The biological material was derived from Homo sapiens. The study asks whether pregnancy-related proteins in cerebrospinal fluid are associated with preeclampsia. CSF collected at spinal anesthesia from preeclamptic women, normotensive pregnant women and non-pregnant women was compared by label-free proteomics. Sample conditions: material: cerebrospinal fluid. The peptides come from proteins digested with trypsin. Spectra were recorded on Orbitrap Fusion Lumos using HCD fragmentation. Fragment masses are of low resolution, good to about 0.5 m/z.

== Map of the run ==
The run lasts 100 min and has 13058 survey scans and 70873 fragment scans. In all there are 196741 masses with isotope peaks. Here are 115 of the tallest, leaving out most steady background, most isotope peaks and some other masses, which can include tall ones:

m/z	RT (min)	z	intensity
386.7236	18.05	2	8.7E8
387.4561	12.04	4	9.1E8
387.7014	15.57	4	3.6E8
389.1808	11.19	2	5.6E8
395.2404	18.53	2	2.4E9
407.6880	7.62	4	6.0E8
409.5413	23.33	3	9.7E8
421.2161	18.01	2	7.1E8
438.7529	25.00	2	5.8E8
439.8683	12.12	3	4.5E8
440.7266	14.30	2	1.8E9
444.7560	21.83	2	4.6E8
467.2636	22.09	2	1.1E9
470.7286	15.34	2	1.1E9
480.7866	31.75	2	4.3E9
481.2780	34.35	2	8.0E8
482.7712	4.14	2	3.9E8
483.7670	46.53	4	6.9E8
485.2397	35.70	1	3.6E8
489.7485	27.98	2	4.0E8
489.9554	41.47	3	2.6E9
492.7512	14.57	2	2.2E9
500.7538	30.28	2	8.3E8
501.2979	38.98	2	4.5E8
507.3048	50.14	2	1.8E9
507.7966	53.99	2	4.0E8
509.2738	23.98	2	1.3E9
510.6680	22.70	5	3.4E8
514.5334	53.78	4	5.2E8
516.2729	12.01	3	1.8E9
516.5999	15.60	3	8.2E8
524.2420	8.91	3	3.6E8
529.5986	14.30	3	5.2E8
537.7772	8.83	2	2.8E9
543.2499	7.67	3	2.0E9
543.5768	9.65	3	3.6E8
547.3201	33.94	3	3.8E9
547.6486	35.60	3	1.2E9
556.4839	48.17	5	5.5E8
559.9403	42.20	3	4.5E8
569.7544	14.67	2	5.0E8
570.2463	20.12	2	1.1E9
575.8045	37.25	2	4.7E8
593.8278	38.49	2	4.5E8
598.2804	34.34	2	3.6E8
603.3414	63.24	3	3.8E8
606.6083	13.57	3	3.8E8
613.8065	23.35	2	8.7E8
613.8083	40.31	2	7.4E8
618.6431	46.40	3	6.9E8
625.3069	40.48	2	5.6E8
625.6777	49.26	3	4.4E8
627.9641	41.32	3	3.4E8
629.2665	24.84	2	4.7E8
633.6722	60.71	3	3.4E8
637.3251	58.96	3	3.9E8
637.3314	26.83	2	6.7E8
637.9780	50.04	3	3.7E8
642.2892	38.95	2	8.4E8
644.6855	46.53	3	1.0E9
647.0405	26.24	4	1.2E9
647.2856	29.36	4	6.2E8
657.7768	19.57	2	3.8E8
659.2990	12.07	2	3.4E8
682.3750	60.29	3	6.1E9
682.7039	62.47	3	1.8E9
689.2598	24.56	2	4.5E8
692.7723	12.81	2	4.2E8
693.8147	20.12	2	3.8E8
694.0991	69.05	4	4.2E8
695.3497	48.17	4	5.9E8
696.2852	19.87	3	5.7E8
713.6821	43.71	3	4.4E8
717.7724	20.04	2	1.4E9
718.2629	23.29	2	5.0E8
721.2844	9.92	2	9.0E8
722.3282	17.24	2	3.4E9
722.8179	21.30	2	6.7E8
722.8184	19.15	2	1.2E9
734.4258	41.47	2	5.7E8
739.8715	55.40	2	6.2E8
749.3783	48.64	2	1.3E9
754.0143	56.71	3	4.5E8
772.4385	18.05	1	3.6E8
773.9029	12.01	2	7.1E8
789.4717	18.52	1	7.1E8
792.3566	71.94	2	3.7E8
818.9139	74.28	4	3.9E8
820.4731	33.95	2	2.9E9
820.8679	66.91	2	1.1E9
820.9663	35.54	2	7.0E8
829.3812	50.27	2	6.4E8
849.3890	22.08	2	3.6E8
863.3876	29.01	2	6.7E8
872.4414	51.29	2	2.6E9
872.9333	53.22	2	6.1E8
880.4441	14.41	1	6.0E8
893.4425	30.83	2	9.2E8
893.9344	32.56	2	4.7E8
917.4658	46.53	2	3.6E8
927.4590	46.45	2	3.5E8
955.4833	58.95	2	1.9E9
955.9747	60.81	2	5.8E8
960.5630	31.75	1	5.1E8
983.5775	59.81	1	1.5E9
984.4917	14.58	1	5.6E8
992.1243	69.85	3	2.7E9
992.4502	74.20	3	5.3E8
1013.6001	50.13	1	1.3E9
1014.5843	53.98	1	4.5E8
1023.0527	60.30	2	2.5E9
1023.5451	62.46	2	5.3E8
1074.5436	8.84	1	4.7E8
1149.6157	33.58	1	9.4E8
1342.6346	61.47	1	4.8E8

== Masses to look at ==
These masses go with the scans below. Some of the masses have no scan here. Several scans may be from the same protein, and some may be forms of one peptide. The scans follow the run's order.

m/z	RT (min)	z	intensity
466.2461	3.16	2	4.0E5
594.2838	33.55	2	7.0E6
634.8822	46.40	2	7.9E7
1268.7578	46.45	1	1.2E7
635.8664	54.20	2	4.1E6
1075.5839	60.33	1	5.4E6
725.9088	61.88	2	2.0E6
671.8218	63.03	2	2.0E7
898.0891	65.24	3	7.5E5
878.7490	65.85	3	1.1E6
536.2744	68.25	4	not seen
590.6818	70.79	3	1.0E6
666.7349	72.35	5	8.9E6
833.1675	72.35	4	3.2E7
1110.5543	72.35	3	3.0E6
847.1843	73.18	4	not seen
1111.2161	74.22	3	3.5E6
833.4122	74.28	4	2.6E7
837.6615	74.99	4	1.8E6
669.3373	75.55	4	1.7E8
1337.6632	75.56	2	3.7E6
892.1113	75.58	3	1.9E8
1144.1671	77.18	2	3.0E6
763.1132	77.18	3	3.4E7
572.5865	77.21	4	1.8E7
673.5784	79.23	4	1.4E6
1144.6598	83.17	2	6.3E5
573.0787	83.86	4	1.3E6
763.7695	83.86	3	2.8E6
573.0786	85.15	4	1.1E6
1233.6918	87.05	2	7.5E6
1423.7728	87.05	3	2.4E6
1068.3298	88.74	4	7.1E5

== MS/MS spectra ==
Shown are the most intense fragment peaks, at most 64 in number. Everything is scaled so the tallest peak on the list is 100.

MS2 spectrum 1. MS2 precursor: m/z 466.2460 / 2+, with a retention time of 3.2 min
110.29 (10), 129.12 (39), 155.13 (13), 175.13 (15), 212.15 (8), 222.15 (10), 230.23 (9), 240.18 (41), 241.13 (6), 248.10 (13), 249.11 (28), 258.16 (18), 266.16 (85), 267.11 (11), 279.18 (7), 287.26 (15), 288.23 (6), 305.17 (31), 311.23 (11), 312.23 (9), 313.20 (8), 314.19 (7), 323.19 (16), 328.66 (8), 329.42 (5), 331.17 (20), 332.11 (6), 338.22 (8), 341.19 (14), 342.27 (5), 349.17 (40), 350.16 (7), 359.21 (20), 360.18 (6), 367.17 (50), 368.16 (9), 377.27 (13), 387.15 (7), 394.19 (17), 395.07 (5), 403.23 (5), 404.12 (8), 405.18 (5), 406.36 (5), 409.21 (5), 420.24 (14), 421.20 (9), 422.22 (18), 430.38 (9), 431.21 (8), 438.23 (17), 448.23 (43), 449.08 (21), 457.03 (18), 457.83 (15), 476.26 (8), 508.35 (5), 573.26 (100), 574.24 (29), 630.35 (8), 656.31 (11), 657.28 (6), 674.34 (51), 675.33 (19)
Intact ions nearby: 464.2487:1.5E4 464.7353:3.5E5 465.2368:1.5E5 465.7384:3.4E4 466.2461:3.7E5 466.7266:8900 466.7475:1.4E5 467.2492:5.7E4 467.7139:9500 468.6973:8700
Peptide: EKTPVSDR
P(correct): 99%
From: Albumin (ALB, P02768)
Ion assignments: 175.13 (y1), 230.23 (a2), 240.18 (b2-H2O), 258.16 (b2), 287.26 (y5^2+), 331.17 (a3), 341.19 (b3-H2O), 359.21 (b3), 377.27 (y3), 438.23 (b4-H2O), 476.26 (y4), 573.26 (y5), 574.24 (y5 13C), 656.31 (y6-H2O), 674.34 (y6), 675.33 (y6 13C)

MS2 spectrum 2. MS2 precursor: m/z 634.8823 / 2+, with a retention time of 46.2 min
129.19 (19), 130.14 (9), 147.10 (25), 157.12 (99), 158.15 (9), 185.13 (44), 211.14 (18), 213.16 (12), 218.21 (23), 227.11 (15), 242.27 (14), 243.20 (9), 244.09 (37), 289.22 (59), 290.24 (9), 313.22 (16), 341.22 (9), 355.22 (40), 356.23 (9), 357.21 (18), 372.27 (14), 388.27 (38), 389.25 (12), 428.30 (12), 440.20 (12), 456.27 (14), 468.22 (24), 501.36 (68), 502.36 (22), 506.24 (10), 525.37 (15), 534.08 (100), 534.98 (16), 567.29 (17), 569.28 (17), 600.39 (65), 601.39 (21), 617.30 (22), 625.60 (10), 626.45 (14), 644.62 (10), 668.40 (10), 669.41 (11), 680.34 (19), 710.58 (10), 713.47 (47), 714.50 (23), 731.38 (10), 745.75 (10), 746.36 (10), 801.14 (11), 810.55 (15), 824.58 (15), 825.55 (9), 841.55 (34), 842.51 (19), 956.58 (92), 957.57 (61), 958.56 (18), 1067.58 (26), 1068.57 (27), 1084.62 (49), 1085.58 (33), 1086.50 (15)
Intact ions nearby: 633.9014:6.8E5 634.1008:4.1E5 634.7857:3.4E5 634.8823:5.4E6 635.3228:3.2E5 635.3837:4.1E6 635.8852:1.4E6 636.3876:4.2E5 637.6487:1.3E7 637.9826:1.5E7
Peptide: ALQDQLVLVAAK
P(correct): 99%
From: Angiotensinogen (AGT, P01019)
Ion assignments: 129.19 (y1-H2O), 147.10 (y1), 157.12 (a2), 185.13 (b2), 218.21 (y2), 289.22 (y3), 313.22 (b3), 357.21 (y7^2+), 388.27 (y4), 389.25 (y4 13C), 428.30 (b4), 501.36 (y5), 502.36 (y5 13C), 600.39 (y6), 601.39 (y6 13C), 669.41 (b6), 713.47 (y7), 714.50 (y7 13C), 841.55 (y8), 842.51 (y8 13C), 956.58 (y9), 957.57 (y9 13C), 1067.58 (y10-NH3), 1084.62 (y10), 1085.58 (y10 13C)

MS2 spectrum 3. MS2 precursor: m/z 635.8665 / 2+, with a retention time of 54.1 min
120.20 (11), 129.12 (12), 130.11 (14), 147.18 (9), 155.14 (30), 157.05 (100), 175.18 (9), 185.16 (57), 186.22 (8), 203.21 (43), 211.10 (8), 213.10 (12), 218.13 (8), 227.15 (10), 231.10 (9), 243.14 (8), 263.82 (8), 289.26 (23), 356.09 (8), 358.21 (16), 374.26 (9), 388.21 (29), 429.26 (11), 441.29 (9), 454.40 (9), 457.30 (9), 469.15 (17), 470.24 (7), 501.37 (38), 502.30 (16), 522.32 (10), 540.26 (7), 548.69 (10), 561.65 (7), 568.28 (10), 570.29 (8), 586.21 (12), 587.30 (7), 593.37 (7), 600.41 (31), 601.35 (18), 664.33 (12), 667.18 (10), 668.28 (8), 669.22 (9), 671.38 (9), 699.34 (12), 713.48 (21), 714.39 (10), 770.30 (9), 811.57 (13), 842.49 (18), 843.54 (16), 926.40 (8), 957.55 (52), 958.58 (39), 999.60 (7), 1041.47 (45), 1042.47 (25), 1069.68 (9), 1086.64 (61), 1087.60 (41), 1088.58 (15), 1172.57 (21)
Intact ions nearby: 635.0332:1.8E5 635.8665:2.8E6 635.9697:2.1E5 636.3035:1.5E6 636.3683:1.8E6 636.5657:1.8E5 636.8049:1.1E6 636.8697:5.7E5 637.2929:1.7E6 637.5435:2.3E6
Relative to scan 2, the neutral mass is about 1.97 Da heavier. Recurring here: scan 2's b2, y1, y2, y3, y4, y5, y6 and y7.
Peptide: ALQ[+0.9840]DQ[+0.9840]LVLVAAK
P(correct): 98%
From: Angiotensinogen (AGT, P01019)
Ion assignments: 129.12 (y1-H2O), 130.11 (y1-NH3), 147.18 (y1), 157.05 (a2), 185.16 (b2), 218.13 (y2), 289.26 (y3), 388.21 (y4), 429.26 (b4), 501.37 (y5), 502.30 (y5 13C), 540.26 (b5-H2O), 600.41 (y6), 671.38 (b6), 713.48 (y7), 714.39 (y7 13C), 770.30 (b7), 842.49 (y8), 957.55 (y9), 958.58 (y9 13C), 1086.64 (y10), 1087.60 (y10 13C)

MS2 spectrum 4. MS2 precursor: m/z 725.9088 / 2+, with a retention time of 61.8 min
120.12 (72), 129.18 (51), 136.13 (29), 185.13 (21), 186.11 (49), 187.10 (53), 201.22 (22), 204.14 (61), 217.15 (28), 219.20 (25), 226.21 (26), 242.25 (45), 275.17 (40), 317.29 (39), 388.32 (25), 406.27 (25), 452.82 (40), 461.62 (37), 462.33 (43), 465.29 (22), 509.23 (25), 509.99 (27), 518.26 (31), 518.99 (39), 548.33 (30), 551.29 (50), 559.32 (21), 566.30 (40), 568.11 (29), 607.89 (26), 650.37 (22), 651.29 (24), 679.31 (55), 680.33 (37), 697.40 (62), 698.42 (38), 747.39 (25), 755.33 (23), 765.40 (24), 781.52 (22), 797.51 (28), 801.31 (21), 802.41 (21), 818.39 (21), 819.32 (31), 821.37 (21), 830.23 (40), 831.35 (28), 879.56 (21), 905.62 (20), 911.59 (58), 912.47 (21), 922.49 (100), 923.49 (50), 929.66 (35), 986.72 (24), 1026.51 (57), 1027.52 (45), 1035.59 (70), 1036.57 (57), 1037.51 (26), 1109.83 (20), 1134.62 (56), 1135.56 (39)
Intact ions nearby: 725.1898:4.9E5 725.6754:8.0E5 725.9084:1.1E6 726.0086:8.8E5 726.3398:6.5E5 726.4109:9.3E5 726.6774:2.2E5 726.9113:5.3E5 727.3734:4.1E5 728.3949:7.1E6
Peptide: TIHLTMPQLVLQG
P(correct): 99%
From: Angiotensinogen (AGT, P01019)
Ion assignments: 186.11 (y2-H2O), 187.10 (a2), 204.14 (y2), 317.29 (y3), 465.29 (b4), 548.33 (b5-H2O), 566.30 (b5), 697.40 (b6), 922.49 (b8), 923.49 (b8 13C), 1035.59 (b9), 1036.57 (b9 13C), 1134.62 (b10), 1135.56 (b10 13C)

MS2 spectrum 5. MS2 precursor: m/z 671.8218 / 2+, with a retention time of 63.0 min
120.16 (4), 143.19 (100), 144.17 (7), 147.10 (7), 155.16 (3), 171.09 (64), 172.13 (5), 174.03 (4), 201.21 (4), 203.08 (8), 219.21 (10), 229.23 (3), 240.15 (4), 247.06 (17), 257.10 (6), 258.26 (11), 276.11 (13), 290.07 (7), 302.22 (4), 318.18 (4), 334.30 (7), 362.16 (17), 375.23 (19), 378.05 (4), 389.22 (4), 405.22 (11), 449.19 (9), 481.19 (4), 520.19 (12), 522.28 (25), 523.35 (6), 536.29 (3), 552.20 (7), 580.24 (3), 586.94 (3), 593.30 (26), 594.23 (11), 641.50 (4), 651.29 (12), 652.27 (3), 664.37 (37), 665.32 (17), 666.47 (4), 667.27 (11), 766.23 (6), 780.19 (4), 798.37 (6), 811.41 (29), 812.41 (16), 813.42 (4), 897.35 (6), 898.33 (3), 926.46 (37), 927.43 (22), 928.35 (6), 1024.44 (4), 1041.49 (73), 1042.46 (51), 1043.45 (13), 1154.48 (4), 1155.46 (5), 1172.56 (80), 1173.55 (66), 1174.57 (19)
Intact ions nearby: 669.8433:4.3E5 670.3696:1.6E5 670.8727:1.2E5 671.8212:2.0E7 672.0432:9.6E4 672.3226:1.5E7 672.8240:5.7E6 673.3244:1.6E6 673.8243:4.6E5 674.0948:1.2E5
Peptide: AVMDDFAAFVEK
P(correct): 99%
From: Albumin (ALB, P02768)
Ion assignments: 120.16 (imm. F), 143.19 (a2), 147.10 (y1), 171.09 (b2), 276.11 (y2), 302.22 (b3), 375.23 (y3), 389.22 (a4), 522.28 (y4), 523.35 (y4 13C), 586.94 (y10^2+), 593.30 (y5), 594.23 (y5 13C), 651.29 (a6), 664.37 (y6), 665.32 (y6 13C), 811.41 (y7), 812.41 (y7 13C), 926.46 (y8), 927.43 (y8 13C), 1024.44 (y9-NH3), 1041.49 (y9), 1042.46 (y9 13C), 1154.48 (y10-H2O), 1155.46 (y10-NH3), 1172.56 (y10), 1173.55 (y10 13C)

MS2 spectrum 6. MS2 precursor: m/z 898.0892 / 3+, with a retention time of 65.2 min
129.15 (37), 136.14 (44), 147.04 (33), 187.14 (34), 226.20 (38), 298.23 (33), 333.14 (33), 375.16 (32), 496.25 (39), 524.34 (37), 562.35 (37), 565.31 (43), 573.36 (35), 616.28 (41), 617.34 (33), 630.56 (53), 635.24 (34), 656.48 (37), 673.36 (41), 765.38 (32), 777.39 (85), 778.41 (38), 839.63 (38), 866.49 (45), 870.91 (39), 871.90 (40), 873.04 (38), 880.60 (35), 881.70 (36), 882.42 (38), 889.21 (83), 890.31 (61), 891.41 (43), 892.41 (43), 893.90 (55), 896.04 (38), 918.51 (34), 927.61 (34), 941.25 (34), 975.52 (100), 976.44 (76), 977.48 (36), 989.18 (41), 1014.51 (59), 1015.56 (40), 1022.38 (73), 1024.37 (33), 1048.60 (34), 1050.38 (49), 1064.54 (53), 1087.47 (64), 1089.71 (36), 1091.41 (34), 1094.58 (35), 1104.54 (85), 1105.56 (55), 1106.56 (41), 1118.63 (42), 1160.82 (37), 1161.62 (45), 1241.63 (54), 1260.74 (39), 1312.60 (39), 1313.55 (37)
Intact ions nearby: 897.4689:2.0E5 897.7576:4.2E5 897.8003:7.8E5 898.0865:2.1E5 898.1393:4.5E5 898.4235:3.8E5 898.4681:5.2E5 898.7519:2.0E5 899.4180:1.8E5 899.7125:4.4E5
Peptide: TGC[+57.0215]SLMGASVDSTLAFNTYVHFQ[+0.9840]GK
P(correct): 80%
From: Angiotensinogen (AGT, P01019), if the peptide is right
Ion assignments: 129.15 (y1-H2O), 136.14 (imm. Y), 147.04 (y1), 333.14 (y3), 989.18 (b19^2+), 1022.38 (y19^2+), 1087.47 (y20^2+), 1094.58 (y9), 1241.63 (y10), 1312.60 (y11), 1313.55 (y11 13C)

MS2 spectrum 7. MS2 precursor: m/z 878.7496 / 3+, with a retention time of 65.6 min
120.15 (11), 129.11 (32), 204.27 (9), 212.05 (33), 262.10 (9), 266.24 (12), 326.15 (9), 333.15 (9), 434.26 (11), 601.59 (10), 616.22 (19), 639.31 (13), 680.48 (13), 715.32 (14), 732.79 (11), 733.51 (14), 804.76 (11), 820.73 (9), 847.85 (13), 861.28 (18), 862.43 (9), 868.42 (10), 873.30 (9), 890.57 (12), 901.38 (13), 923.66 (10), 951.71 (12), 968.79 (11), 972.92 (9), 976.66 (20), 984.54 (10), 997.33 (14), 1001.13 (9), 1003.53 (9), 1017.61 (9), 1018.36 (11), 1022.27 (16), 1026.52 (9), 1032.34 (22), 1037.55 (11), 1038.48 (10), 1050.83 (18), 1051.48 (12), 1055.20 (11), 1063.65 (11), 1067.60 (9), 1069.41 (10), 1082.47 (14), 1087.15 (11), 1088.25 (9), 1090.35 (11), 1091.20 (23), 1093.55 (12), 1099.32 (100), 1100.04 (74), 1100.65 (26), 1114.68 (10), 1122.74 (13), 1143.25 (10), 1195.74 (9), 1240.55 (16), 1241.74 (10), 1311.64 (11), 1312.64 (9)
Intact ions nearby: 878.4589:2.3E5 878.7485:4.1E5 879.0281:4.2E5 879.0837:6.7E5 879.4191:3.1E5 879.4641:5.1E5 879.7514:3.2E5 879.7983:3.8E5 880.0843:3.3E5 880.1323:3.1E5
Peptide: TGCSLMGASVDSTLAFNTYVHFQGK
P(correct): 90%
From: Angiotensinogen (AGT, P01019)
Ion assignments: 120.15 (imm. F), 129.11 (y1-H2O), 262.10 (b3), 616.22 (y5), 715.32 (y6), 1001.13 (b20-H2O^2+), 1022.27 (b11), 1069.41 (b21-H2O^2+), 1087.15 (y20^2+), 1093.55 (y9), 1240.55 (y10), 1241.74 (y10 13C), 1311.64 (y11), 1312.64 (y11 13C)

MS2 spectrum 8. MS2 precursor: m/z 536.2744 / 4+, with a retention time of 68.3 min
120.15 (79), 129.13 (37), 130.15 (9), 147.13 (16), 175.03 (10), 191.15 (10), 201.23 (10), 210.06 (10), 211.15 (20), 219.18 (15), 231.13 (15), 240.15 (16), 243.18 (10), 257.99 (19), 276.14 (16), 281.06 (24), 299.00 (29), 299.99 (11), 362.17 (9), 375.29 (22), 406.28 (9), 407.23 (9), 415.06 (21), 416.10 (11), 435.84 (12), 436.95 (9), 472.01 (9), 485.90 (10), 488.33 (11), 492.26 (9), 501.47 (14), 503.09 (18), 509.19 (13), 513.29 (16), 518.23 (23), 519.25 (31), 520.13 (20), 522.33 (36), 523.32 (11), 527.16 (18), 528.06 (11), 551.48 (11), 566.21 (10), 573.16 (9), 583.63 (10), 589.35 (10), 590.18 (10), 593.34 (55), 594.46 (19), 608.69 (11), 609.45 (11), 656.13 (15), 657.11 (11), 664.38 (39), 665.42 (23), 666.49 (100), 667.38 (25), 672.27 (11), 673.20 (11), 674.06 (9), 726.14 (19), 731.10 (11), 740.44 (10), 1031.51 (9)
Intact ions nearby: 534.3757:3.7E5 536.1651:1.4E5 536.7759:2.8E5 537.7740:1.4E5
Relative to scan 5, the neutral mass is about 799.44 Da heavier. Shared peaks include scan 5's y1, y2, y3, y4, y5 and y6.
Peptide: ATKEQ[+0.9840]LKAVMDDFAAFVEK
P(correct): 85%
From: Albumin (ALB, P02768)
Ion assignments: 120.15 (imm. F), 129.13 (y1-H2O), 147.13 (y1), 276.14 (y2), 375.29 (y3), 406.28 (y7^2+ or b11^3+), 485.90 (b9^2+), 522.33 (y4), 523.32 (y4 13C), 551.48 (b10^2+), 593.34 (y5), 594.46 (y5 13C), 664.38 (y6), 666.49 (b12^2+), 672.27 (b6 or y12^2+)

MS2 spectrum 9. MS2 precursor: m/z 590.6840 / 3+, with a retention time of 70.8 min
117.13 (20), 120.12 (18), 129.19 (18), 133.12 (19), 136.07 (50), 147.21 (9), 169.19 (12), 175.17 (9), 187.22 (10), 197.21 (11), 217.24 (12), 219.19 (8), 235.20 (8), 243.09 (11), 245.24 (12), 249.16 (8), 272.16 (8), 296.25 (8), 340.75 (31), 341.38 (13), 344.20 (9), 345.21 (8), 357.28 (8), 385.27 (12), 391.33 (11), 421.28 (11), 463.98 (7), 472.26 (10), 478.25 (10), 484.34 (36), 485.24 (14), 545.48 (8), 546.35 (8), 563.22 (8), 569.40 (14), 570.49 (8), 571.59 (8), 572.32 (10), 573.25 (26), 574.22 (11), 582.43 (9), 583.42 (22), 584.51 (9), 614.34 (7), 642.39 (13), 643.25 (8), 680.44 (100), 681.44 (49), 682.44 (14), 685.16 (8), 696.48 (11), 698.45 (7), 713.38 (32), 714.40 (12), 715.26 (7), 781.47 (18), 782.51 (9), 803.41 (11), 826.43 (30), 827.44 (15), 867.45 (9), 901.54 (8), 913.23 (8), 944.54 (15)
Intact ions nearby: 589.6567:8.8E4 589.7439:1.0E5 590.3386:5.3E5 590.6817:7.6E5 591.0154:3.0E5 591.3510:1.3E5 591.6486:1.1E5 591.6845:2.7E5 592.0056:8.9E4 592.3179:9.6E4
Peptide: PFVQGLALYTPVVLPR
P(correct): 99%
From: Angiotensinogen (AGT, P01019)
Ion assignments: 120.12 (imm. F), 136.07 (imm. Y), 175.17 (y1), 245.24 (b2), 272.16 (y2), 340.75 (y6^2+), 344.20 (b3), 357.28 (b7^2+), 385.27 (y3), 391.33 (y7^2+), 463.98 (y8-H2O^2+), 472.26 (b4), 484.34 (y4), 485.24 (y4 13C), 583.42 (y5), 584.51 (y5 13C), 614.34 (a6), 642.39 (b6), 680.44 (y6), 681.44 (y6 13C), 713.38 (b7), 714.40 (b7 13C), 781.47 (y7), 782.51 (y7 13C), 826.43 (b8), 827.44 (b8 13C), 944.54 (y8)

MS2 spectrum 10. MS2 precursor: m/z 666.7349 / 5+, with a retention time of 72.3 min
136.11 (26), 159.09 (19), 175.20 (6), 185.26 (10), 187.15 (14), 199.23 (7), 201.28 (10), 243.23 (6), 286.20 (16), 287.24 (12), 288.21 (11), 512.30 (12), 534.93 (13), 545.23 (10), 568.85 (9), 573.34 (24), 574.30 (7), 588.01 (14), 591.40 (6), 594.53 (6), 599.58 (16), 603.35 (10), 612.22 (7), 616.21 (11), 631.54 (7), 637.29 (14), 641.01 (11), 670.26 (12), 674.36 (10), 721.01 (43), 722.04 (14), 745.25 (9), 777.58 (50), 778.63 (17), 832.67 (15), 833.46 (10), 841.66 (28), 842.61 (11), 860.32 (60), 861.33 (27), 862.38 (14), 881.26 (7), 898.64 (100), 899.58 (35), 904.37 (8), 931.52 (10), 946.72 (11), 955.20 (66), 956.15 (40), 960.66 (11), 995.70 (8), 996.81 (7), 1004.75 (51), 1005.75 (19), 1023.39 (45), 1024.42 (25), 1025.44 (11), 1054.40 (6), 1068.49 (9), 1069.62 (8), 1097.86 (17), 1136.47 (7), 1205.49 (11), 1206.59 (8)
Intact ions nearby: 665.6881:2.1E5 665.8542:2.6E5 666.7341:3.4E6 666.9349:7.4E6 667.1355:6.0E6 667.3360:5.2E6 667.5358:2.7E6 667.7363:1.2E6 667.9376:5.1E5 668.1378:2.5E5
Against scan 1, this peptide measures about 2398.16 Da heavier. Recurring here: that scan's y1, y5 and y6.
Peptide: RMPC[+57.0215]AEDYLSVVLNQLC[+57.0215]VLHEKTPVSDR
P(correct): 99%
From: Albumin (ALB, P02768)
Ion assignments: 136.11 (imm. Y), 175.20 (y1), 512.30 (b8^2+), 534.93 (y9^2+), 545.23 (b4), 568.85 (b9^2+), 573.34 (y5), 574.30 (y5 13C), 591.40 (y10^2+), 599.58 (y15^3+), 612.22 (b10^2+), 616.21 (b5), 637.29 (y16^3+), 641.01 (y11^2+), 670.26 (y17^3+), 674.36 (y6), 721.01 (y12^2+), 745.25 (b6), 777.58 (y13^2+), 841.66 (y14^2+), 860.32 (b7), 861.33 (b7 13C), 898.64 (y15^2+), 931.52 (y8), 955.20 (y16^2+), 995.70 (y17-H2O^2+), 1004.75 (y17^2+), 1023.39 (b8), 1024.42 (b8 13C), 1054.40 (y18^2+), 1068.49 (y9), 1097.86 (y19^2+), 1136.47 (b9), 1205.49 (b10-H2O), 1206.59 (b10-H2O 13C)

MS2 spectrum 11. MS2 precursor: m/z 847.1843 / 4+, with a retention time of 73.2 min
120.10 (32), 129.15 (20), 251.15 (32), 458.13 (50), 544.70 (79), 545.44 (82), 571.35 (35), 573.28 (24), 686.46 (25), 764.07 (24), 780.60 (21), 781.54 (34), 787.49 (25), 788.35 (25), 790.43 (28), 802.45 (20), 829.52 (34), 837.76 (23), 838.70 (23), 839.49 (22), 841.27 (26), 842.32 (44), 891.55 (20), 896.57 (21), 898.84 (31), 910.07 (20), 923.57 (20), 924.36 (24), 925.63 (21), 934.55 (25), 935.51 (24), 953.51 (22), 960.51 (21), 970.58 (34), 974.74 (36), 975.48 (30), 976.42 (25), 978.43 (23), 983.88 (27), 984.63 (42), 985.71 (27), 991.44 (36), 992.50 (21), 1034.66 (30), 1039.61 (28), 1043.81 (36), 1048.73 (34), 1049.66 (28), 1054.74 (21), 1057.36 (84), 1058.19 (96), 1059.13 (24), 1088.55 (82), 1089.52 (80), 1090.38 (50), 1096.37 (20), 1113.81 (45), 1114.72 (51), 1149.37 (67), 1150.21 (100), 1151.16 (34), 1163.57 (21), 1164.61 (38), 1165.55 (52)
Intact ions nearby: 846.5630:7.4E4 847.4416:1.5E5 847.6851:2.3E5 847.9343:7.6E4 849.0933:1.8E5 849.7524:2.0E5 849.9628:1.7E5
Peptide: LHAFDQQ[+0.9840]LDLELRPDSSFLAPGFTLQNVGR
P(correct): 35%
Could also be: LHAFDQ[+0.9840]QLDLELRPDSSFLAPGFTLQNVGR, 30%; LHAFDQQLDLELRPDSSFLAPGFTLQNVGR picked at isotope +1, 5%
From: A disintegrin and metalloproteinase with thrombospondin motifs 1 (ADAMTS1, Q9UHI8), if the peptide is right
Ion assignments under the best match: 120.10 (imm. F), 251.15 (b2), 573.28 (y5), 686.46 (y6), 787.49 (y7), 841.27 (b7), 934.55 (y8), 983.88 (b17^2+), 991.44 (y9), 992.50 (y9 13C), 1057.36 (b18^2+), 1088.55 (y10), 1113.81 (b19^2+), 1164.61 (b10-H2O)

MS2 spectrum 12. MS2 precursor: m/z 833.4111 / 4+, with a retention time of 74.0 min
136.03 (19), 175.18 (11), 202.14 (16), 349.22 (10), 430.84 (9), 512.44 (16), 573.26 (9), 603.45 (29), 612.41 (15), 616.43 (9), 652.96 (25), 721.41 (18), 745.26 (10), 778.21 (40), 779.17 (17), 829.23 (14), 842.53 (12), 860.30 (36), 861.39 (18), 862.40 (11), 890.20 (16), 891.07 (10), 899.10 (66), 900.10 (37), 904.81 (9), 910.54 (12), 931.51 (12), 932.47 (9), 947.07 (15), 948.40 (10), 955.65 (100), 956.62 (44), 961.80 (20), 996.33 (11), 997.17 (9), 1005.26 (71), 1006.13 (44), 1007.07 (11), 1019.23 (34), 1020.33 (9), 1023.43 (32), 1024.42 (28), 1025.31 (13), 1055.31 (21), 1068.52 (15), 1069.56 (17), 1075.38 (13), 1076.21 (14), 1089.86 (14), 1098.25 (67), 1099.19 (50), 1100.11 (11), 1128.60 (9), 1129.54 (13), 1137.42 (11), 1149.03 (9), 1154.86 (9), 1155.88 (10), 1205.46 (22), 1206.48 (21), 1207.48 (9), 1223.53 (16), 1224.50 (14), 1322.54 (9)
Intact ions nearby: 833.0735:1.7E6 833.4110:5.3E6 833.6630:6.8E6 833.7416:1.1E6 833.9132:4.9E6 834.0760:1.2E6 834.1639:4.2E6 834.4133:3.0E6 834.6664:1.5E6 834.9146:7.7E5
Peptide: RMPC[+57.0215]AEDYLSVVLNQ[+0.9840]LC[+57.0215]VLHEKTPVSDR
P(correct): 15%
Could also be: RMPC[+57.0215]AEDYLSVVLN[+0.9840]QLC[+57.0215]VLHEKTPVSDR, 10%
The doubt is over which residue is modified.
From: Albumin (ALB, P02768), if the peptide is right
Ion assignments under the best match: 136.03 (imm. Y), 175.18 (y1), 430.84 (b7^2+), 512.44 (b8^2+), 573.26 (y5), 612.41 (b10^2+), 616.43 (b5), 745.26 (b6), 829.23 (precursor-H2O^4+), 860.30 (b7), 861.39 (b7 13C), 899.10 (y15^2+), 931.51 (y8), 955.65 (y16^2+), 1005.26 (y17^2+), 1023.43 (b8), 1068.52 (y9), 1075.38 (b18^2+), 1098.25 (y19^2+), 1154.86 (y20^2+), 1205.46 (b10-H2O), 1206.48 (b10-H2O 13C), 1223.53 (b10), 1224.50 (b10 13C), 1322.54 (b11)

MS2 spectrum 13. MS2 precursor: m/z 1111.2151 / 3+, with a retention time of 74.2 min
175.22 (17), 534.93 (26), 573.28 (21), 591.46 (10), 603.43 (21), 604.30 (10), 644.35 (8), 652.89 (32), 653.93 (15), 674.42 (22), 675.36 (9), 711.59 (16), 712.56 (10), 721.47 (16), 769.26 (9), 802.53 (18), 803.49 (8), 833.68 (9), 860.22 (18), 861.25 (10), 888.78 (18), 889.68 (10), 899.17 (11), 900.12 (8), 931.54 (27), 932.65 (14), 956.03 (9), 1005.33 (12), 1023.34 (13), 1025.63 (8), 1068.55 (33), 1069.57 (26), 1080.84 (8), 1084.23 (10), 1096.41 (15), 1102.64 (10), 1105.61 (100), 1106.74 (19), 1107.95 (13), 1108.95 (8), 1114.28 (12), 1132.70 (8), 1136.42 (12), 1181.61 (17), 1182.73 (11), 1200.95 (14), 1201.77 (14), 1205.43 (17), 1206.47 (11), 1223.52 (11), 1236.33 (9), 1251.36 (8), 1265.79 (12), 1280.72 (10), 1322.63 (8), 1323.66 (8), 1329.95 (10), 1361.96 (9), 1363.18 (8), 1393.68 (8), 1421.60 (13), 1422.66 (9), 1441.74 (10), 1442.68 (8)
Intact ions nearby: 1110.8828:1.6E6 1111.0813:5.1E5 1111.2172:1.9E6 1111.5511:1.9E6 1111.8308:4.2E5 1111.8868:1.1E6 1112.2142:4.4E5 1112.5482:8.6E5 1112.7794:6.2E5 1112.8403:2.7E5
Peptide: RMPC[+57.0215]AEDYLSVVLN[+0.9840]QLC[+57.0215]VLHEKTPVSDR picked at isotope +1
P(correct): 60%
Could also be: RMPC[+57.0215]AEDYLSVVLNQ[+0.9840]LC[+57.0215]VLHEKTPVSDR picked at isotope +1, 30%
From: Albumin (ALB, P02768)
Ion assignments under the best match: 175.22 (y1), 534.93 (y9^2+), 573.28 (y5), 591.46 (y10^2+), 652.89 (b11-H2O^2+), 674.42 (y6), 675.36 (y6 13C), 711.59 (b12^2+), 802.53 (y7), 803.49 (y7 13C), 860.22 (b7), 861.25 (b7 13C), 899.17 (y15^2+), 931.54 (y8), 932.65 (y8 13C), 1005.33 (y17^2+ or b8-H2O), 1023.34 (b8), 1068.55 (y9), 1069.57 (y9 13C), 1136.42 (b9), 1181.61 (y10), 1182.73 (y10 13C), 1200.95 (b20^2+), 1205.43 (b10-H2O), 1206.47 (b10-H2O 13C), 1223.52 (b10), 1236.33 (y21^2+), 1280.72 (y11), 1322.63 (b11), 1323.66 (b11 13C), 1393.68 (y24^2+ or a12), 1421.60 (b12), 1422.66 (b12 13C)

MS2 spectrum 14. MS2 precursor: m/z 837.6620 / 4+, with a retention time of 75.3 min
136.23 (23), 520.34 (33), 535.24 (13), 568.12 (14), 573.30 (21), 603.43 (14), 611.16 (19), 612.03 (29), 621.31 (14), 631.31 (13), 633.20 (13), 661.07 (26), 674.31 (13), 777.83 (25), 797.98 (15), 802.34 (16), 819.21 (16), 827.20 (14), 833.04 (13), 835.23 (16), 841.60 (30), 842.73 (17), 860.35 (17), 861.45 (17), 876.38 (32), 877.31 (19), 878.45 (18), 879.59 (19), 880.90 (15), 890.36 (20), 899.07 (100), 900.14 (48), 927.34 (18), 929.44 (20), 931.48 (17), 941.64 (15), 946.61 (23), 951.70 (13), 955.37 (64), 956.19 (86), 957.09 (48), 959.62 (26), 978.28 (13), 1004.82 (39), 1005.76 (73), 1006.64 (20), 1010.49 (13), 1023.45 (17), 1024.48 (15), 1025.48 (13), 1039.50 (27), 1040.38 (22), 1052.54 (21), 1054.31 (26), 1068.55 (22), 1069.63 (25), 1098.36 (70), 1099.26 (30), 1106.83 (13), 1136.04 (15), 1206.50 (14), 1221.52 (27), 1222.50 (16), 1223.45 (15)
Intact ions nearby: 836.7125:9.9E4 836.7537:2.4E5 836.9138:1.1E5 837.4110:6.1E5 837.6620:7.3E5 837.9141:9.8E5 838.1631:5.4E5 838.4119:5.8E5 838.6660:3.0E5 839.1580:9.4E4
Peptide: RM[+15.9949]PC[+57.0215]AEDYLSVVLN[+0.9840]QLC[+57.0215]VLHEKTPVSDR picked at isotope +1
P(correct): 70%
Could also be: RM[+15.9949]PC[+57.0215]AEDYLSVVLNQ[+0.9840]LC[+57.0215]VLHEKTPVSDR picked at isotope +1, 10%
From: Albumin (ALB, P02768)
Ion assignments under the best match: 136.23 (imm. Y), 520.34 (b8^2+), 573.30 (y5), 674.31 (y6), 802.34 (y7), 841.60 (y14^2+), 876.38 (b7), 877.31 (b7 13C), 899.07 (y15^2+), 931.48 (y8), 955.37 (y16^2+), 1004.82 (y17^2+), 1039.50 (b8), 1040.38 (b8 13C), 1068.55 (y9), 1098.36 (y19^2+), 1221.52 (b10-H2O), 1222.50 (b10-H2O 13C)

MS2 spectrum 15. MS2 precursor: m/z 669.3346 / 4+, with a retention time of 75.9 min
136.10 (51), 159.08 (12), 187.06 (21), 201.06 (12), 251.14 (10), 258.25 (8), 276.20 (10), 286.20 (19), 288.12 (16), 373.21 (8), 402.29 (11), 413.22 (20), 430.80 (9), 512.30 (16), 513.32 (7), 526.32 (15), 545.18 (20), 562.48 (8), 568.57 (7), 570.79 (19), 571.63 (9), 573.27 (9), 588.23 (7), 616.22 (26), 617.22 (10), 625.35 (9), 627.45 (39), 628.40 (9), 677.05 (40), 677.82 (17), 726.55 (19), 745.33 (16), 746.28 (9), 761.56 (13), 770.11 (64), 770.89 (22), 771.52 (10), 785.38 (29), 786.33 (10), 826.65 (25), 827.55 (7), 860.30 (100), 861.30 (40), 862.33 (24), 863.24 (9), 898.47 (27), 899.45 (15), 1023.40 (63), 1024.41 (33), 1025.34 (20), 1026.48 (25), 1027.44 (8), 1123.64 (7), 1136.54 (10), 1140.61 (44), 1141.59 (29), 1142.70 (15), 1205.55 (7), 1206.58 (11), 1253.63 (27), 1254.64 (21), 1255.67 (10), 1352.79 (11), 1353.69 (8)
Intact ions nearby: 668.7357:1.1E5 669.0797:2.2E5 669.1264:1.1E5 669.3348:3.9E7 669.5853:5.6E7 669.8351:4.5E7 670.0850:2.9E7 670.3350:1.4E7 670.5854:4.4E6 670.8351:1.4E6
Against scan 10, the neutral mass is about 655.33 Da lighter. Recurring here: that scan's b4, b5, b6, b7, b8, b8^2+ and b9^2+. Moved by the same mass, divided by the ion's charge: scan 10's y8 to 276.20 (y2 here), y9 to 413.22 (y3 here), y15^2+ to 570.79 (y9^2+ here), y16^2+ to 627.45 (y10^2+ here), y17^2+ to 677.05 (y11^2+ here).
Peptide: RMPC[+57.0215]AEDYLSVVLNQLC[+57.0215]VLHEK
P(correct): 99%
From: Albumin (ALB, P02768)
Ion assignments: 136.10 (imm. Y), 258.25 (y2-H2O), 276.20 (y2), 288.12 (b2), 373.21 (b6^2+), 413.22 (y3), 430.80 (b7^2+), 512.30 (b8^2+), 526.32 (y4), 545.18 (b4), 568.57 (b9^2+), 570.79 (y9^2+), 588.23 (a5), 616.22 (b5), 617.22 (b5 13C), 625.35 (y5), 627.45 (y10^2+), 677.05 (y11^2+), 726.55 (y12^2+), 745.33 (b6), 746.28 (b6 13C), 770.11 (y13^2+), 785.38 (y6), 786.33 (y6 13C), 826.65 (y14^2+), 860.30 (b7), 861.30 (b7 13C), 898.47 (y7), 899.45 (y7 13C), 1023.40 (b8), 1024.41 (b8 13C), 1026.48 (y8), 1027.44 (y8 13C), 1136.54 (b9 or y19-H2O^2+), 1140.61 (y9), 1141.59 (y9 13C), 1205.55 (b10-H2O), 1253.63 (y10), 1254.64 (y10 13C), 1352.79 (y11), 1353.69 (y11 13C)

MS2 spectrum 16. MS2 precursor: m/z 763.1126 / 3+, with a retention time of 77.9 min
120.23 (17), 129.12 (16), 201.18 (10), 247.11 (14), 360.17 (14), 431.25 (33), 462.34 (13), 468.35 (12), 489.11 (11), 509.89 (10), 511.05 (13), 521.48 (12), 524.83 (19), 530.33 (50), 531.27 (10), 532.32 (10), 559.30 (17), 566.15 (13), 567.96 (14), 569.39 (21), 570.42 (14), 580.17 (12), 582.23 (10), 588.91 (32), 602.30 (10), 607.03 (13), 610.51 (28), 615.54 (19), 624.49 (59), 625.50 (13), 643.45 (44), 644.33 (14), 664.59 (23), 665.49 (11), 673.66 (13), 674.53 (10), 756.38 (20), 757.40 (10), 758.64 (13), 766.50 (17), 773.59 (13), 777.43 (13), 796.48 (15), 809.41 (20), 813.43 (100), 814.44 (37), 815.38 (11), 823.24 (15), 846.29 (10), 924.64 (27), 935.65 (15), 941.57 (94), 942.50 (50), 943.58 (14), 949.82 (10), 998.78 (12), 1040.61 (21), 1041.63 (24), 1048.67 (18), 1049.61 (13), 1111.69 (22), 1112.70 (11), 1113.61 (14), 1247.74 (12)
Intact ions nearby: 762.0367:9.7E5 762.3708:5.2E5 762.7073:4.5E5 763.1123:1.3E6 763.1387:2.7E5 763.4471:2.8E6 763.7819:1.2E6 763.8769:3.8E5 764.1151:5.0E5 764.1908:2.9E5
Peptide: LDAHKVLSALQAVQGLLVAQGR
P(correct): 99%
From: Angiotensinogen (AGT, P01019)
Ion assignments: 201.18 (a2), 360.17 (y3), 431.25 (y4), 468.35 (b9^2+), 524.83 (b10^2+), 530.33 (y5), 531.27 (y5 13C), 588.91 (b11^2+), 615.54 (b12-H2O^2+), 624.49 (b12^2+), 643.45 (y6), 644.33 (y6 13C), 756.38 (y7 or y15^2+), 766.50 (b15^2+), 777.43 (b7), 796.48 (y8-NH3), 813.43 (y8), 814.44 (y8 13C), 823.24 (b16^2+), 935.65 (b9), 941.57 (y9), 942.50 (y9 13C), 1040.61 (y10), 1048.67 (b10), 1049.61 (b10 13C), 1111.69 (y11), 1112.70 (y11 13C), 1247.74 (b12)

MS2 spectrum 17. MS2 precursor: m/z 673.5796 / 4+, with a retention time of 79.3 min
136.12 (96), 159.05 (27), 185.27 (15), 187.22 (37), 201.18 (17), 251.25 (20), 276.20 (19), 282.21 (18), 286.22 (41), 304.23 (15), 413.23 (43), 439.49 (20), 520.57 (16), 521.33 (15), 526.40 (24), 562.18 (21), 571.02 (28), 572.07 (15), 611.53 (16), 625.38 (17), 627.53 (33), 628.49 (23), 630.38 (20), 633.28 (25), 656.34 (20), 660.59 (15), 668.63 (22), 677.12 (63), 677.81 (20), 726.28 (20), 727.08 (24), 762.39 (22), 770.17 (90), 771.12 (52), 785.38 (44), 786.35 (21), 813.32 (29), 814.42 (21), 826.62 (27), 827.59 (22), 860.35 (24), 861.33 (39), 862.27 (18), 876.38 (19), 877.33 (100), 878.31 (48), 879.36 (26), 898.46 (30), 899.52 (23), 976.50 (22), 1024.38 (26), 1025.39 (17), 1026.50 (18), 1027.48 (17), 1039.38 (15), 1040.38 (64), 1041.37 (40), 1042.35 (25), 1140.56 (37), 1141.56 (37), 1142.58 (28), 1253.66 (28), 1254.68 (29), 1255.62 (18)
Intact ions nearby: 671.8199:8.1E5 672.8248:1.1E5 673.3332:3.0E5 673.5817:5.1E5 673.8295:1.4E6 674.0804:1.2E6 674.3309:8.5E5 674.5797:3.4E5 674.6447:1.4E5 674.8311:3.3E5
Peptide: none found

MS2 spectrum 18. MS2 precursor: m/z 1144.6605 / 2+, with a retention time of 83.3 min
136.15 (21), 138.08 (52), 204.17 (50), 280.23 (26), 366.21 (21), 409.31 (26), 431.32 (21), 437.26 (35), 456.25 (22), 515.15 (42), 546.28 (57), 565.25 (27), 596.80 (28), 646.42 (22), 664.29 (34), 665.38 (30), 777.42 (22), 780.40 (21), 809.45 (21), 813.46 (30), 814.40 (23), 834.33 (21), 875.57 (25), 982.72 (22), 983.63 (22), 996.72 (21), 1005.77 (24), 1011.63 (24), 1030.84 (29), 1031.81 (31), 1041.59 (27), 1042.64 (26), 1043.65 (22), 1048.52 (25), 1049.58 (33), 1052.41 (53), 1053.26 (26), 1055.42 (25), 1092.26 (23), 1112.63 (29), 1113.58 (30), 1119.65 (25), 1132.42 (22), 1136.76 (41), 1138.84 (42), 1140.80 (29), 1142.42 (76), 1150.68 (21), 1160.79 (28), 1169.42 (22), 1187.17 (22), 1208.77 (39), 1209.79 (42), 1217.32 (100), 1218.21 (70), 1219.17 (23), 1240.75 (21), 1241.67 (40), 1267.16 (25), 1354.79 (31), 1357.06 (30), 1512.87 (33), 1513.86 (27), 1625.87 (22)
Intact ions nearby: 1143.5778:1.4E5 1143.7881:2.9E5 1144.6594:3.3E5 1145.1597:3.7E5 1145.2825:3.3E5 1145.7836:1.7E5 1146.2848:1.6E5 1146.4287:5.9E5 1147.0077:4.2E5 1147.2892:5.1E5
Against scan 16, this peptide measures about 0.99 Da heavier. Shared peaks include that scan's b7, b10, y4 and y8.
Peptide: LDAHKVLSALQAVQ[+0.9840]GLLVAQGR
P(correct): 80%
From: Angiotensinogen (AGT, P01019), if the peptide is right
Ion assignments: 409.31 (a4), 431.32 (y4), 437.26 (b4), 565.25 (b5), 646.42 (b6-H2O), 664.29 (b6), 777.42 (b7), 813.46 (y8), 1030.84 (y20^2+), 1041.59 (y10), 1048.52 (b10), 1112.63 (y11), 1240.75 (y12)

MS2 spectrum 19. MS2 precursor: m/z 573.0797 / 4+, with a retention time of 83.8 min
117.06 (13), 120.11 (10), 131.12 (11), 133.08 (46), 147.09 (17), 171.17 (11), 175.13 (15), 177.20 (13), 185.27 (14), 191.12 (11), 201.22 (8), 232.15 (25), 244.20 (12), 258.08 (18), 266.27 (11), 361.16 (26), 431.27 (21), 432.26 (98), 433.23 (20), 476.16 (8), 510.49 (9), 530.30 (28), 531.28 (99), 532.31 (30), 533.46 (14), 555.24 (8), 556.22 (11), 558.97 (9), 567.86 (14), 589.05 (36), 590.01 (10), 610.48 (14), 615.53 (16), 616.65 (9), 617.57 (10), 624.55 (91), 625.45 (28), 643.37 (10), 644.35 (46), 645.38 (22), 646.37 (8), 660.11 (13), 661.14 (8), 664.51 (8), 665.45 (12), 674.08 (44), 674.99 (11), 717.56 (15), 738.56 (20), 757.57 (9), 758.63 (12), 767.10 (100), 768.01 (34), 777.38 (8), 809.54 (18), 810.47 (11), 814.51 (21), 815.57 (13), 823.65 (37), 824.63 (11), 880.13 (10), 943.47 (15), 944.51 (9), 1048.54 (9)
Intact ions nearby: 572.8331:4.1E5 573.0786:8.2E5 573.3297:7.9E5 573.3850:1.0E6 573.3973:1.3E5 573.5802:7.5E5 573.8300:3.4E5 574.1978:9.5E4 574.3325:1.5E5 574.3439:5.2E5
Compared with scan 16, the neutral mass is about 1.97 Da heavier. Recurring here: scan 16's b7, b10, b11^2+, b12^2+ and b16^2+.
Peptide: LDAHKVLSALQAVQ[+0.9840]GLLVAQ[+0.9840]GR
P(correct): 90%
Could also be: LDAHKVLSALQ[+0.9840]AVQGLLVAQ[+0.9840]GR, 5%
The doubt is over which residue is modified.
From: Angiotensinogen (AGT, P01019)
Ion assignments under the best match: 175.13 (y1), 232.15 (y2), 266.27 (y5^2+), 361.16 (y3), 432.26 (y4), 433.23 (y4 13C), 531.28 (y5), 532.31 (y5 13C), 589.05 (b11^2+), 615.53 (b12-H2O^2+), 624.55 (b12^2+), 644.35 (y6), 645.38 (y6 13C), 674.08 (b13^2+), 738.56 (b14^2+), 767.10 (b15^2+), 777.38 (b7), 814.51 (y8), 815.57 (y8 13C), 823.65 (b16^2+), 880.13 (b17^2+), 943.47 (y9), 944.51 (y9 13C), 1048.54 (b10)

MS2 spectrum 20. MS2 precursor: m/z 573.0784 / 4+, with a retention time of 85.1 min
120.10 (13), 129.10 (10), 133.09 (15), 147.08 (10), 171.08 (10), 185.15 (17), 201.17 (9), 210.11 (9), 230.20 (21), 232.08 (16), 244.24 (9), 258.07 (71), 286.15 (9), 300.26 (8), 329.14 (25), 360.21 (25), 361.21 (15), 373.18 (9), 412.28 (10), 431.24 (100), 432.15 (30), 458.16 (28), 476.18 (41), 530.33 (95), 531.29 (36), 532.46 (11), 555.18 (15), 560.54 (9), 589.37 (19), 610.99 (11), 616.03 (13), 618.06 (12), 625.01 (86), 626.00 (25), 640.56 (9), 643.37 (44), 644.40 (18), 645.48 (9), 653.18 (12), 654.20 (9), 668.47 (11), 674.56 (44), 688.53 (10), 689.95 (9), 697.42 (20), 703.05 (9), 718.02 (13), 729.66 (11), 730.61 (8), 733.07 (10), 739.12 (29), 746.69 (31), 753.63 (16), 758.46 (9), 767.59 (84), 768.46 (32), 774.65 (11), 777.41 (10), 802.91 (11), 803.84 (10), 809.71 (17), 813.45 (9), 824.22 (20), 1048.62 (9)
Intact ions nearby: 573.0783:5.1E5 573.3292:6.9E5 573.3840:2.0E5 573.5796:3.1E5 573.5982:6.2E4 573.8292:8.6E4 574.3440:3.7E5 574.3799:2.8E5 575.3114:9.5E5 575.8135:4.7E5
The same precursor as scan 19. A modification may sit on another residue here, which would move the fragments between the two sites. The peaks in common include that scan's b7, b10, b11^2+, b12^2+, b13^2+, b15^2+ and y2.
Peptide: LDAHKVLSALQ[+0.9840]AVQ[+0.9840]GLLVAQGR
P(correct): 90%
From: Angiotensinogen (AGT, P01019)
Ion assignments: 201.17 (a2), 232.08 (y2), 300.26 (b3), 360.21 (y3), 431.24 (y4), 432.15 (y4 13C), 530.33 (y5), 531.29 (y5 13C), 589.37 (b11^2+), 616.03 (b12-H2O^2+), 625.01 (b12^2+), 643.37 (y6), 644.40 (y6 13C), 674.56 (b13^2+), 739.12 (b14^2+), 767.59 (b15^2+), 777.41 (b7), 813.45 (y8 or y16^2+), 824.22 (b16^2+), 1048.62 (b10)

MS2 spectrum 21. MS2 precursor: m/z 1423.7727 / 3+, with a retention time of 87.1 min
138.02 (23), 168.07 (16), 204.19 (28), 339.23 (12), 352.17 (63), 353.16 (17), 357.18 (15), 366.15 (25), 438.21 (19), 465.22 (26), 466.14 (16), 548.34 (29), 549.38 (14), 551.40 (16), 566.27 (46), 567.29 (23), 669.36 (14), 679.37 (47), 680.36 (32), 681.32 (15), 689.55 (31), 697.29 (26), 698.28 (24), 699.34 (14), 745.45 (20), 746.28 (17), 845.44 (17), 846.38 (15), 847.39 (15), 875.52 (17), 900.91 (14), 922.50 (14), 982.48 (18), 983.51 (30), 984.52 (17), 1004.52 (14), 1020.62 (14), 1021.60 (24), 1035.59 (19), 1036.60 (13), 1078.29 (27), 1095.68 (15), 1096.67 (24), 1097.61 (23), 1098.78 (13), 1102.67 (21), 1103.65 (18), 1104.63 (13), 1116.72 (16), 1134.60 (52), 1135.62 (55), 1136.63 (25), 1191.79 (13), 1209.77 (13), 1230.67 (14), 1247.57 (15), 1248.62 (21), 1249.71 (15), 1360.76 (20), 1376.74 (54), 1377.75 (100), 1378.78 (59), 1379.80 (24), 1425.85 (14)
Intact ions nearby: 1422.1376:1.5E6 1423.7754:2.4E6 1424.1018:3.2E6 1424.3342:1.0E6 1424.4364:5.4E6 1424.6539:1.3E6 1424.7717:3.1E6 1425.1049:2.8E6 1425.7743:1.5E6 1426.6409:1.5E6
Peptide: TIHLTMPQLVLQGSYDLQDLLAQAELPAILHTELNLQ[+0.9840]K
P(correct): 35%
Could also be: TIHLTMPQLVLQGSYDLQDLLAQAELPAILHTELNLQK picked at isotope +1, 25%; TIHLTMPQLVLQGSYDLQDLLAQAELPAILHTELN[+0.9840]LQK, 15%; TIHLTMPQLVLQGSYDLQ[+0.9840]DLLAQAELPAILHTELNLQK, 5%
From: Angiotensinogen (AGT, P01019), if the peptide is right
Ion assignments under the best match: 352.17 (b3), 353.16 (b3 13C), 465.22 (b4), 548.34 (b5-H2O), 549.38 (b5-H2O 13C), 566.27 (b5), 567.29 (b5 13C), 669.36 (a6), 679.37 (b6-H2O), 689.55 (y12^2+), 697.29 (b6), 745.45 (y6), 922.50 (b8), 983.51 (y8), 984.52 (y8 13C), 1035.59 (b9), 1036.60 (b9 13C), 1096.67 (y9), 1134.60 (b10), 1191.79 (y32^3+ or y10-H2O), 1209.77 (y10), 1230.67 (b11-NH3), 1247.57 (b11), 1360.76 (y12-NH3), 1377.75 (y12), 1378.78 (y12 13C)

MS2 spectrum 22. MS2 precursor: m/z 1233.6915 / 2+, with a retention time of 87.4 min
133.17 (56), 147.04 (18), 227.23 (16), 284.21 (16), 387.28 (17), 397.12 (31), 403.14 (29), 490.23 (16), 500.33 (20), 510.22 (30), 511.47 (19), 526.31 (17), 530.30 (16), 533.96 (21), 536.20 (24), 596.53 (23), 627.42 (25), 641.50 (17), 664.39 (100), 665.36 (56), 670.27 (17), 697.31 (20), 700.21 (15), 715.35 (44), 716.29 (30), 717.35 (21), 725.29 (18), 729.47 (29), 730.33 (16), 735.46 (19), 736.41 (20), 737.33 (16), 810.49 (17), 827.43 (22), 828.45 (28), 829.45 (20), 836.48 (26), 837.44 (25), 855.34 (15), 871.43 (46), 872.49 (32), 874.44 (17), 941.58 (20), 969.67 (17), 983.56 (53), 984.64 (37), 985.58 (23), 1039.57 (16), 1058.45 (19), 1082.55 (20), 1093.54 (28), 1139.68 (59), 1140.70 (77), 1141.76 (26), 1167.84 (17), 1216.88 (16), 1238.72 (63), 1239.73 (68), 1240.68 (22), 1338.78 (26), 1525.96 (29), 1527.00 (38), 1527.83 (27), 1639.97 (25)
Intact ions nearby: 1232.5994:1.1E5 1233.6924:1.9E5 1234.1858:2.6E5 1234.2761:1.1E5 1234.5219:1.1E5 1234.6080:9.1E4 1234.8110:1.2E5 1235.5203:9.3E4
Peptide: ADSQ[+0.9840]AQLLLSTVVGVFTAPGLHLK
P(correct): 80%
Could also be: ADSQAQ[+0.9840]LLLSTVVGVFTAPGLHLK, 5%
The doubt is over which residue is modified.
From: Angiotensinogen (AGT, P01019)
Ion assignments under the best match: 147.04 (y1), 397.12 (y3), 403.14 (b4), 510.22 (y4), 664.39 (y6), 665.36 (y6 13C), 697.31 (b7-H2O), 715.35 (b7), 735.46 (y7), 810.49 (b8-H2O), 828.45 (b8), 836.48 (y8), 941.58 (b9), 983.56 (y9), 984.64 (y9 13C), 1082.55 (y10), 1139.68 (y11), 1140.70 (y22^2+), 1238.72 (y12), 1525.96 (y15)

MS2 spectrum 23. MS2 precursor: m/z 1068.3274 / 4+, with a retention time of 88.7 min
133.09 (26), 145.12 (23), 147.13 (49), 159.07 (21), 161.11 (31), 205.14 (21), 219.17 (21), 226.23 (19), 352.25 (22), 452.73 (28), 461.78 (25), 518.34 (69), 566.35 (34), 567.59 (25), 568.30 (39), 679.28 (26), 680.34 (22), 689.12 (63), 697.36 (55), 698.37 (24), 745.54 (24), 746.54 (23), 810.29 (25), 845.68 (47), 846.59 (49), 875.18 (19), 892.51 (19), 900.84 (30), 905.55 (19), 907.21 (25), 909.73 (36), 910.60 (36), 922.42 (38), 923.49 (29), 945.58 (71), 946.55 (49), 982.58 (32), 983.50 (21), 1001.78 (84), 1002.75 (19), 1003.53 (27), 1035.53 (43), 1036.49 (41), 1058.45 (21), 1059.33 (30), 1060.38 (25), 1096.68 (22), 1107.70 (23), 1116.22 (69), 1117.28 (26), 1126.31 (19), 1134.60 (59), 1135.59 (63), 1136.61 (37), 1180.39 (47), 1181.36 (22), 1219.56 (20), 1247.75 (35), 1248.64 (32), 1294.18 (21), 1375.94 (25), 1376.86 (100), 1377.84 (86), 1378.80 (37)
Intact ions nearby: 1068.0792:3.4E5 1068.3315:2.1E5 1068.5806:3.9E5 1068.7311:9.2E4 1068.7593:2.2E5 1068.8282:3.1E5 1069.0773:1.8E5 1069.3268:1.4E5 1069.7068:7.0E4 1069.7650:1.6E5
Peptide: TIHLTMPQLVLQGSYDLQDLLAQ[+0.9840]AELPAILHTELNLQK picked at isotope +1
P(correct): 30%
Could also be: TIHLTMPQLVLQ[+0.9840]GSYDLQDLLAQAELPAILHTELNLQ[+0.9840]K, 25%; TIHLTMPQ[+0.9840]LVLQGSYDLQDLLAQAELPAILHTELNLQ[+0.9840]K, 15%; TIHLTMPQLVLQGSYDLQ[+0.9840]DLLAQAELPAILHTELNLQ[+0.9840]K, 5%
From: Angiotensinogen (AGT, P01019), if the peptide is right
Ion assignments under the best match: 147.13 (y1), 352.25 (b3), 461.78 (b8^2+), 518.34 (b9^2+), 566.35 (b5), 568.30 (b10^2+), 679.28 (b6-H2O), 697.36 (b6), 698.37 (b6 13C), 745.54 (y13^2+), 810.29 (y14^2+), 845.68 (y7 or y15^2+), 905.55 (b8-NH3), 922.42 (b8), 923.49 (b8 13C), 945.58 (y17^2+), 982.58 (y8), 983.50 (y8 13C), 1035.53 (b9), 1058.45 (y19^2+), 1116.22 (y20^2+), 1180.39 (y21^2+), 1247.75 (b11), 1248.64 (b11 13C), 1294.18 (y23^2+), 1375.94 (y24^2+ or b12), 1376.86 (y12), 1377.84 (y12 13C)

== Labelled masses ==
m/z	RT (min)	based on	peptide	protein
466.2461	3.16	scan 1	EKTPVSDR	ALB
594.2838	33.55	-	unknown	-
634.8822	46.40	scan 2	ALQDQLVLVAAK	AGT
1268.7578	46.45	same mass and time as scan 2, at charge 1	ALQDQLVLVAAK	AGT
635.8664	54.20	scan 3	ALQ[+0.9840]DQ[+0.9840]LVLVAAK	AGT
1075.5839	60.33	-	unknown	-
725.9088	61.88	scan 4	TIHLTMPQLVLQG	AGT
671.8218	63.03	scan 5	AVMDDFAAFVEK	ALB
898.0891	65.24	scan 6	TGC[+57.0215]SLMGASVDSTLAFNTYVHFQ[+0.9840]GK (uncertain)	AGT, if the peptide is right
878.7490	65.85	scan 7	TGCSLMGASVDSTLAFNTYVHFQGK	AGT
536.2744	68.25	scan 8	ATKEQ[+0.9840]LKAVMDDFAAFVEK	ALB
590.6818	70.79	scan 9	PFVQGLALYTPVVLPR	AGT
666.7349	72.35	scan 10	RMPC[+57.0215]AEDYLSVVLNQLC[+57.0215]VLHEKTPVSDR	ALB
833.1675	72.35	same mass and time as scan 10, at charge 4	RMPC[+57.0215]AEDYLSVVLNQLC[+57.0215]VLHEKTPVSDR	ALB
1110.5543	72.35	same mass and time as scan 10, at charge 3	RMPC[+57.0215]AEDYLSVVLNQLC[+57.0215]VLHEKTPVSDR	ALB
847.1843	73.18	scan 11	LHAFDQQ[+0.9840]LDLELRPDSSFLAPGFTLQNVGR (only a guess)	ADAMTS1, if the peptide is right
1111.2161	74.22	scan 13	RMPC[+57.0215]AEDYLSVVLN[+0.9840]QLC[+57.0215]VLHEKTPVSDR picked at isotope +1 (uncertain)	ALB
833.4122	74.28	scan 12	RMPC[+57.0215]AEDYLSVVLNQ[+0.9840]LC[+57.0215]VLHEKTPVSDR (only a guess)	ALB, if the peptide is right
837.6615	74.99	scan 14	RM[+15.9949]PC[+57.0215]AEDYLSVVLN[+0.9840]QLC[+57.0215]VLHEKTPVSDR picked at isotope +1 (uncertain)	ALB
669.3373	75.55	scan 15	RMPC[+57.0215]AEDYLSVVLNQLC[+57.0215]VLHEK	ALB
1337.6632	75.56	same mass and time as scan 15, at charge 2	RMPC[+57.0215]AEDYLSVVLNQLC[+57.0215]VLHEK	ALB
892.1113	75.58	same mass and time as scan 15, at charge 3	RMPC[+57.0215]AEDYLSVVLNQLC[+57.0215]VLHEK	ALB
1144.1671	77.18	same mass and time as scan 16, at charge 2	LDAHKVLSALQAVQGLLVAQGR	AGT
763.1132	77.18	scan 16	LDAHKVLSALQAVQGLLVAQGR	AGT
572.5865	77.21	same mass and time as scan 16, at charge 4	LDAHKVLSALQAVQGLLVAQGR	AGT
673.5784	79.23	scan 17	unknown	-
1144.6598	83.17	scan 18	LDAHKVLSALQAVQ[+0.9840]GLLVAQGR (uncertain)	AGT, if the peptide is right
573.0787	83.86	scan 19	LDAHKVLSALQAVQ[+0.9840]GLLVAQ[+0.9840]GR (site uncertain)	AGT
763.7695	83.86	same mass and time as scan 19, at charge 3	LDAHKVLSALQAVQ[+0.9840]GLLVAQ[+0.9840]GR (site uncertain)	AGT
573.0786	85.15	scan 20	LDAHKVLSALQ[+0.9840]AVQ[+0.9840]GLLVAQGR	AGT
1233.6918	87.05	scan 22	ADSQ[+0.9840]AQLLLSTVVGVFTAPGLHLK (site uncertain)	AGT
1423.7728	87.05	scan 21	TIHLTMPQLVLQGSYDLQDLLAQAELPAILHTELNLQ[+0.9840]K (only a guess)	AGT, if the peptide is right
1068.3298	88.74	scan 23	TIHLTMPQLVLQGSYDLQDLLAQ[+0.9840]AELPAILHTELNLQK picked at isotope +1 (only a guess)	AGT, if the peptide is right

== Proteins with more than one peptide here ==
- Scans 1, 5, 8, 10, 13, 14 and 15: 5 peptides of Albumin (ALB, P02768). These scans cover residues 469-496 and 563-581 of its 609 residues. Scan 12 may belong here too.
- Scans 2, 3, 4, 7, 9, 16, 19, 20 and 22: 6 peptides of Angiotensinogen (AGT, P01019). These scans cover residues 74-85, 166-211, 213-228, 254-278 and 367-379 of its 476 residues. Scans 6, 18, 21 and 23 may belong here too.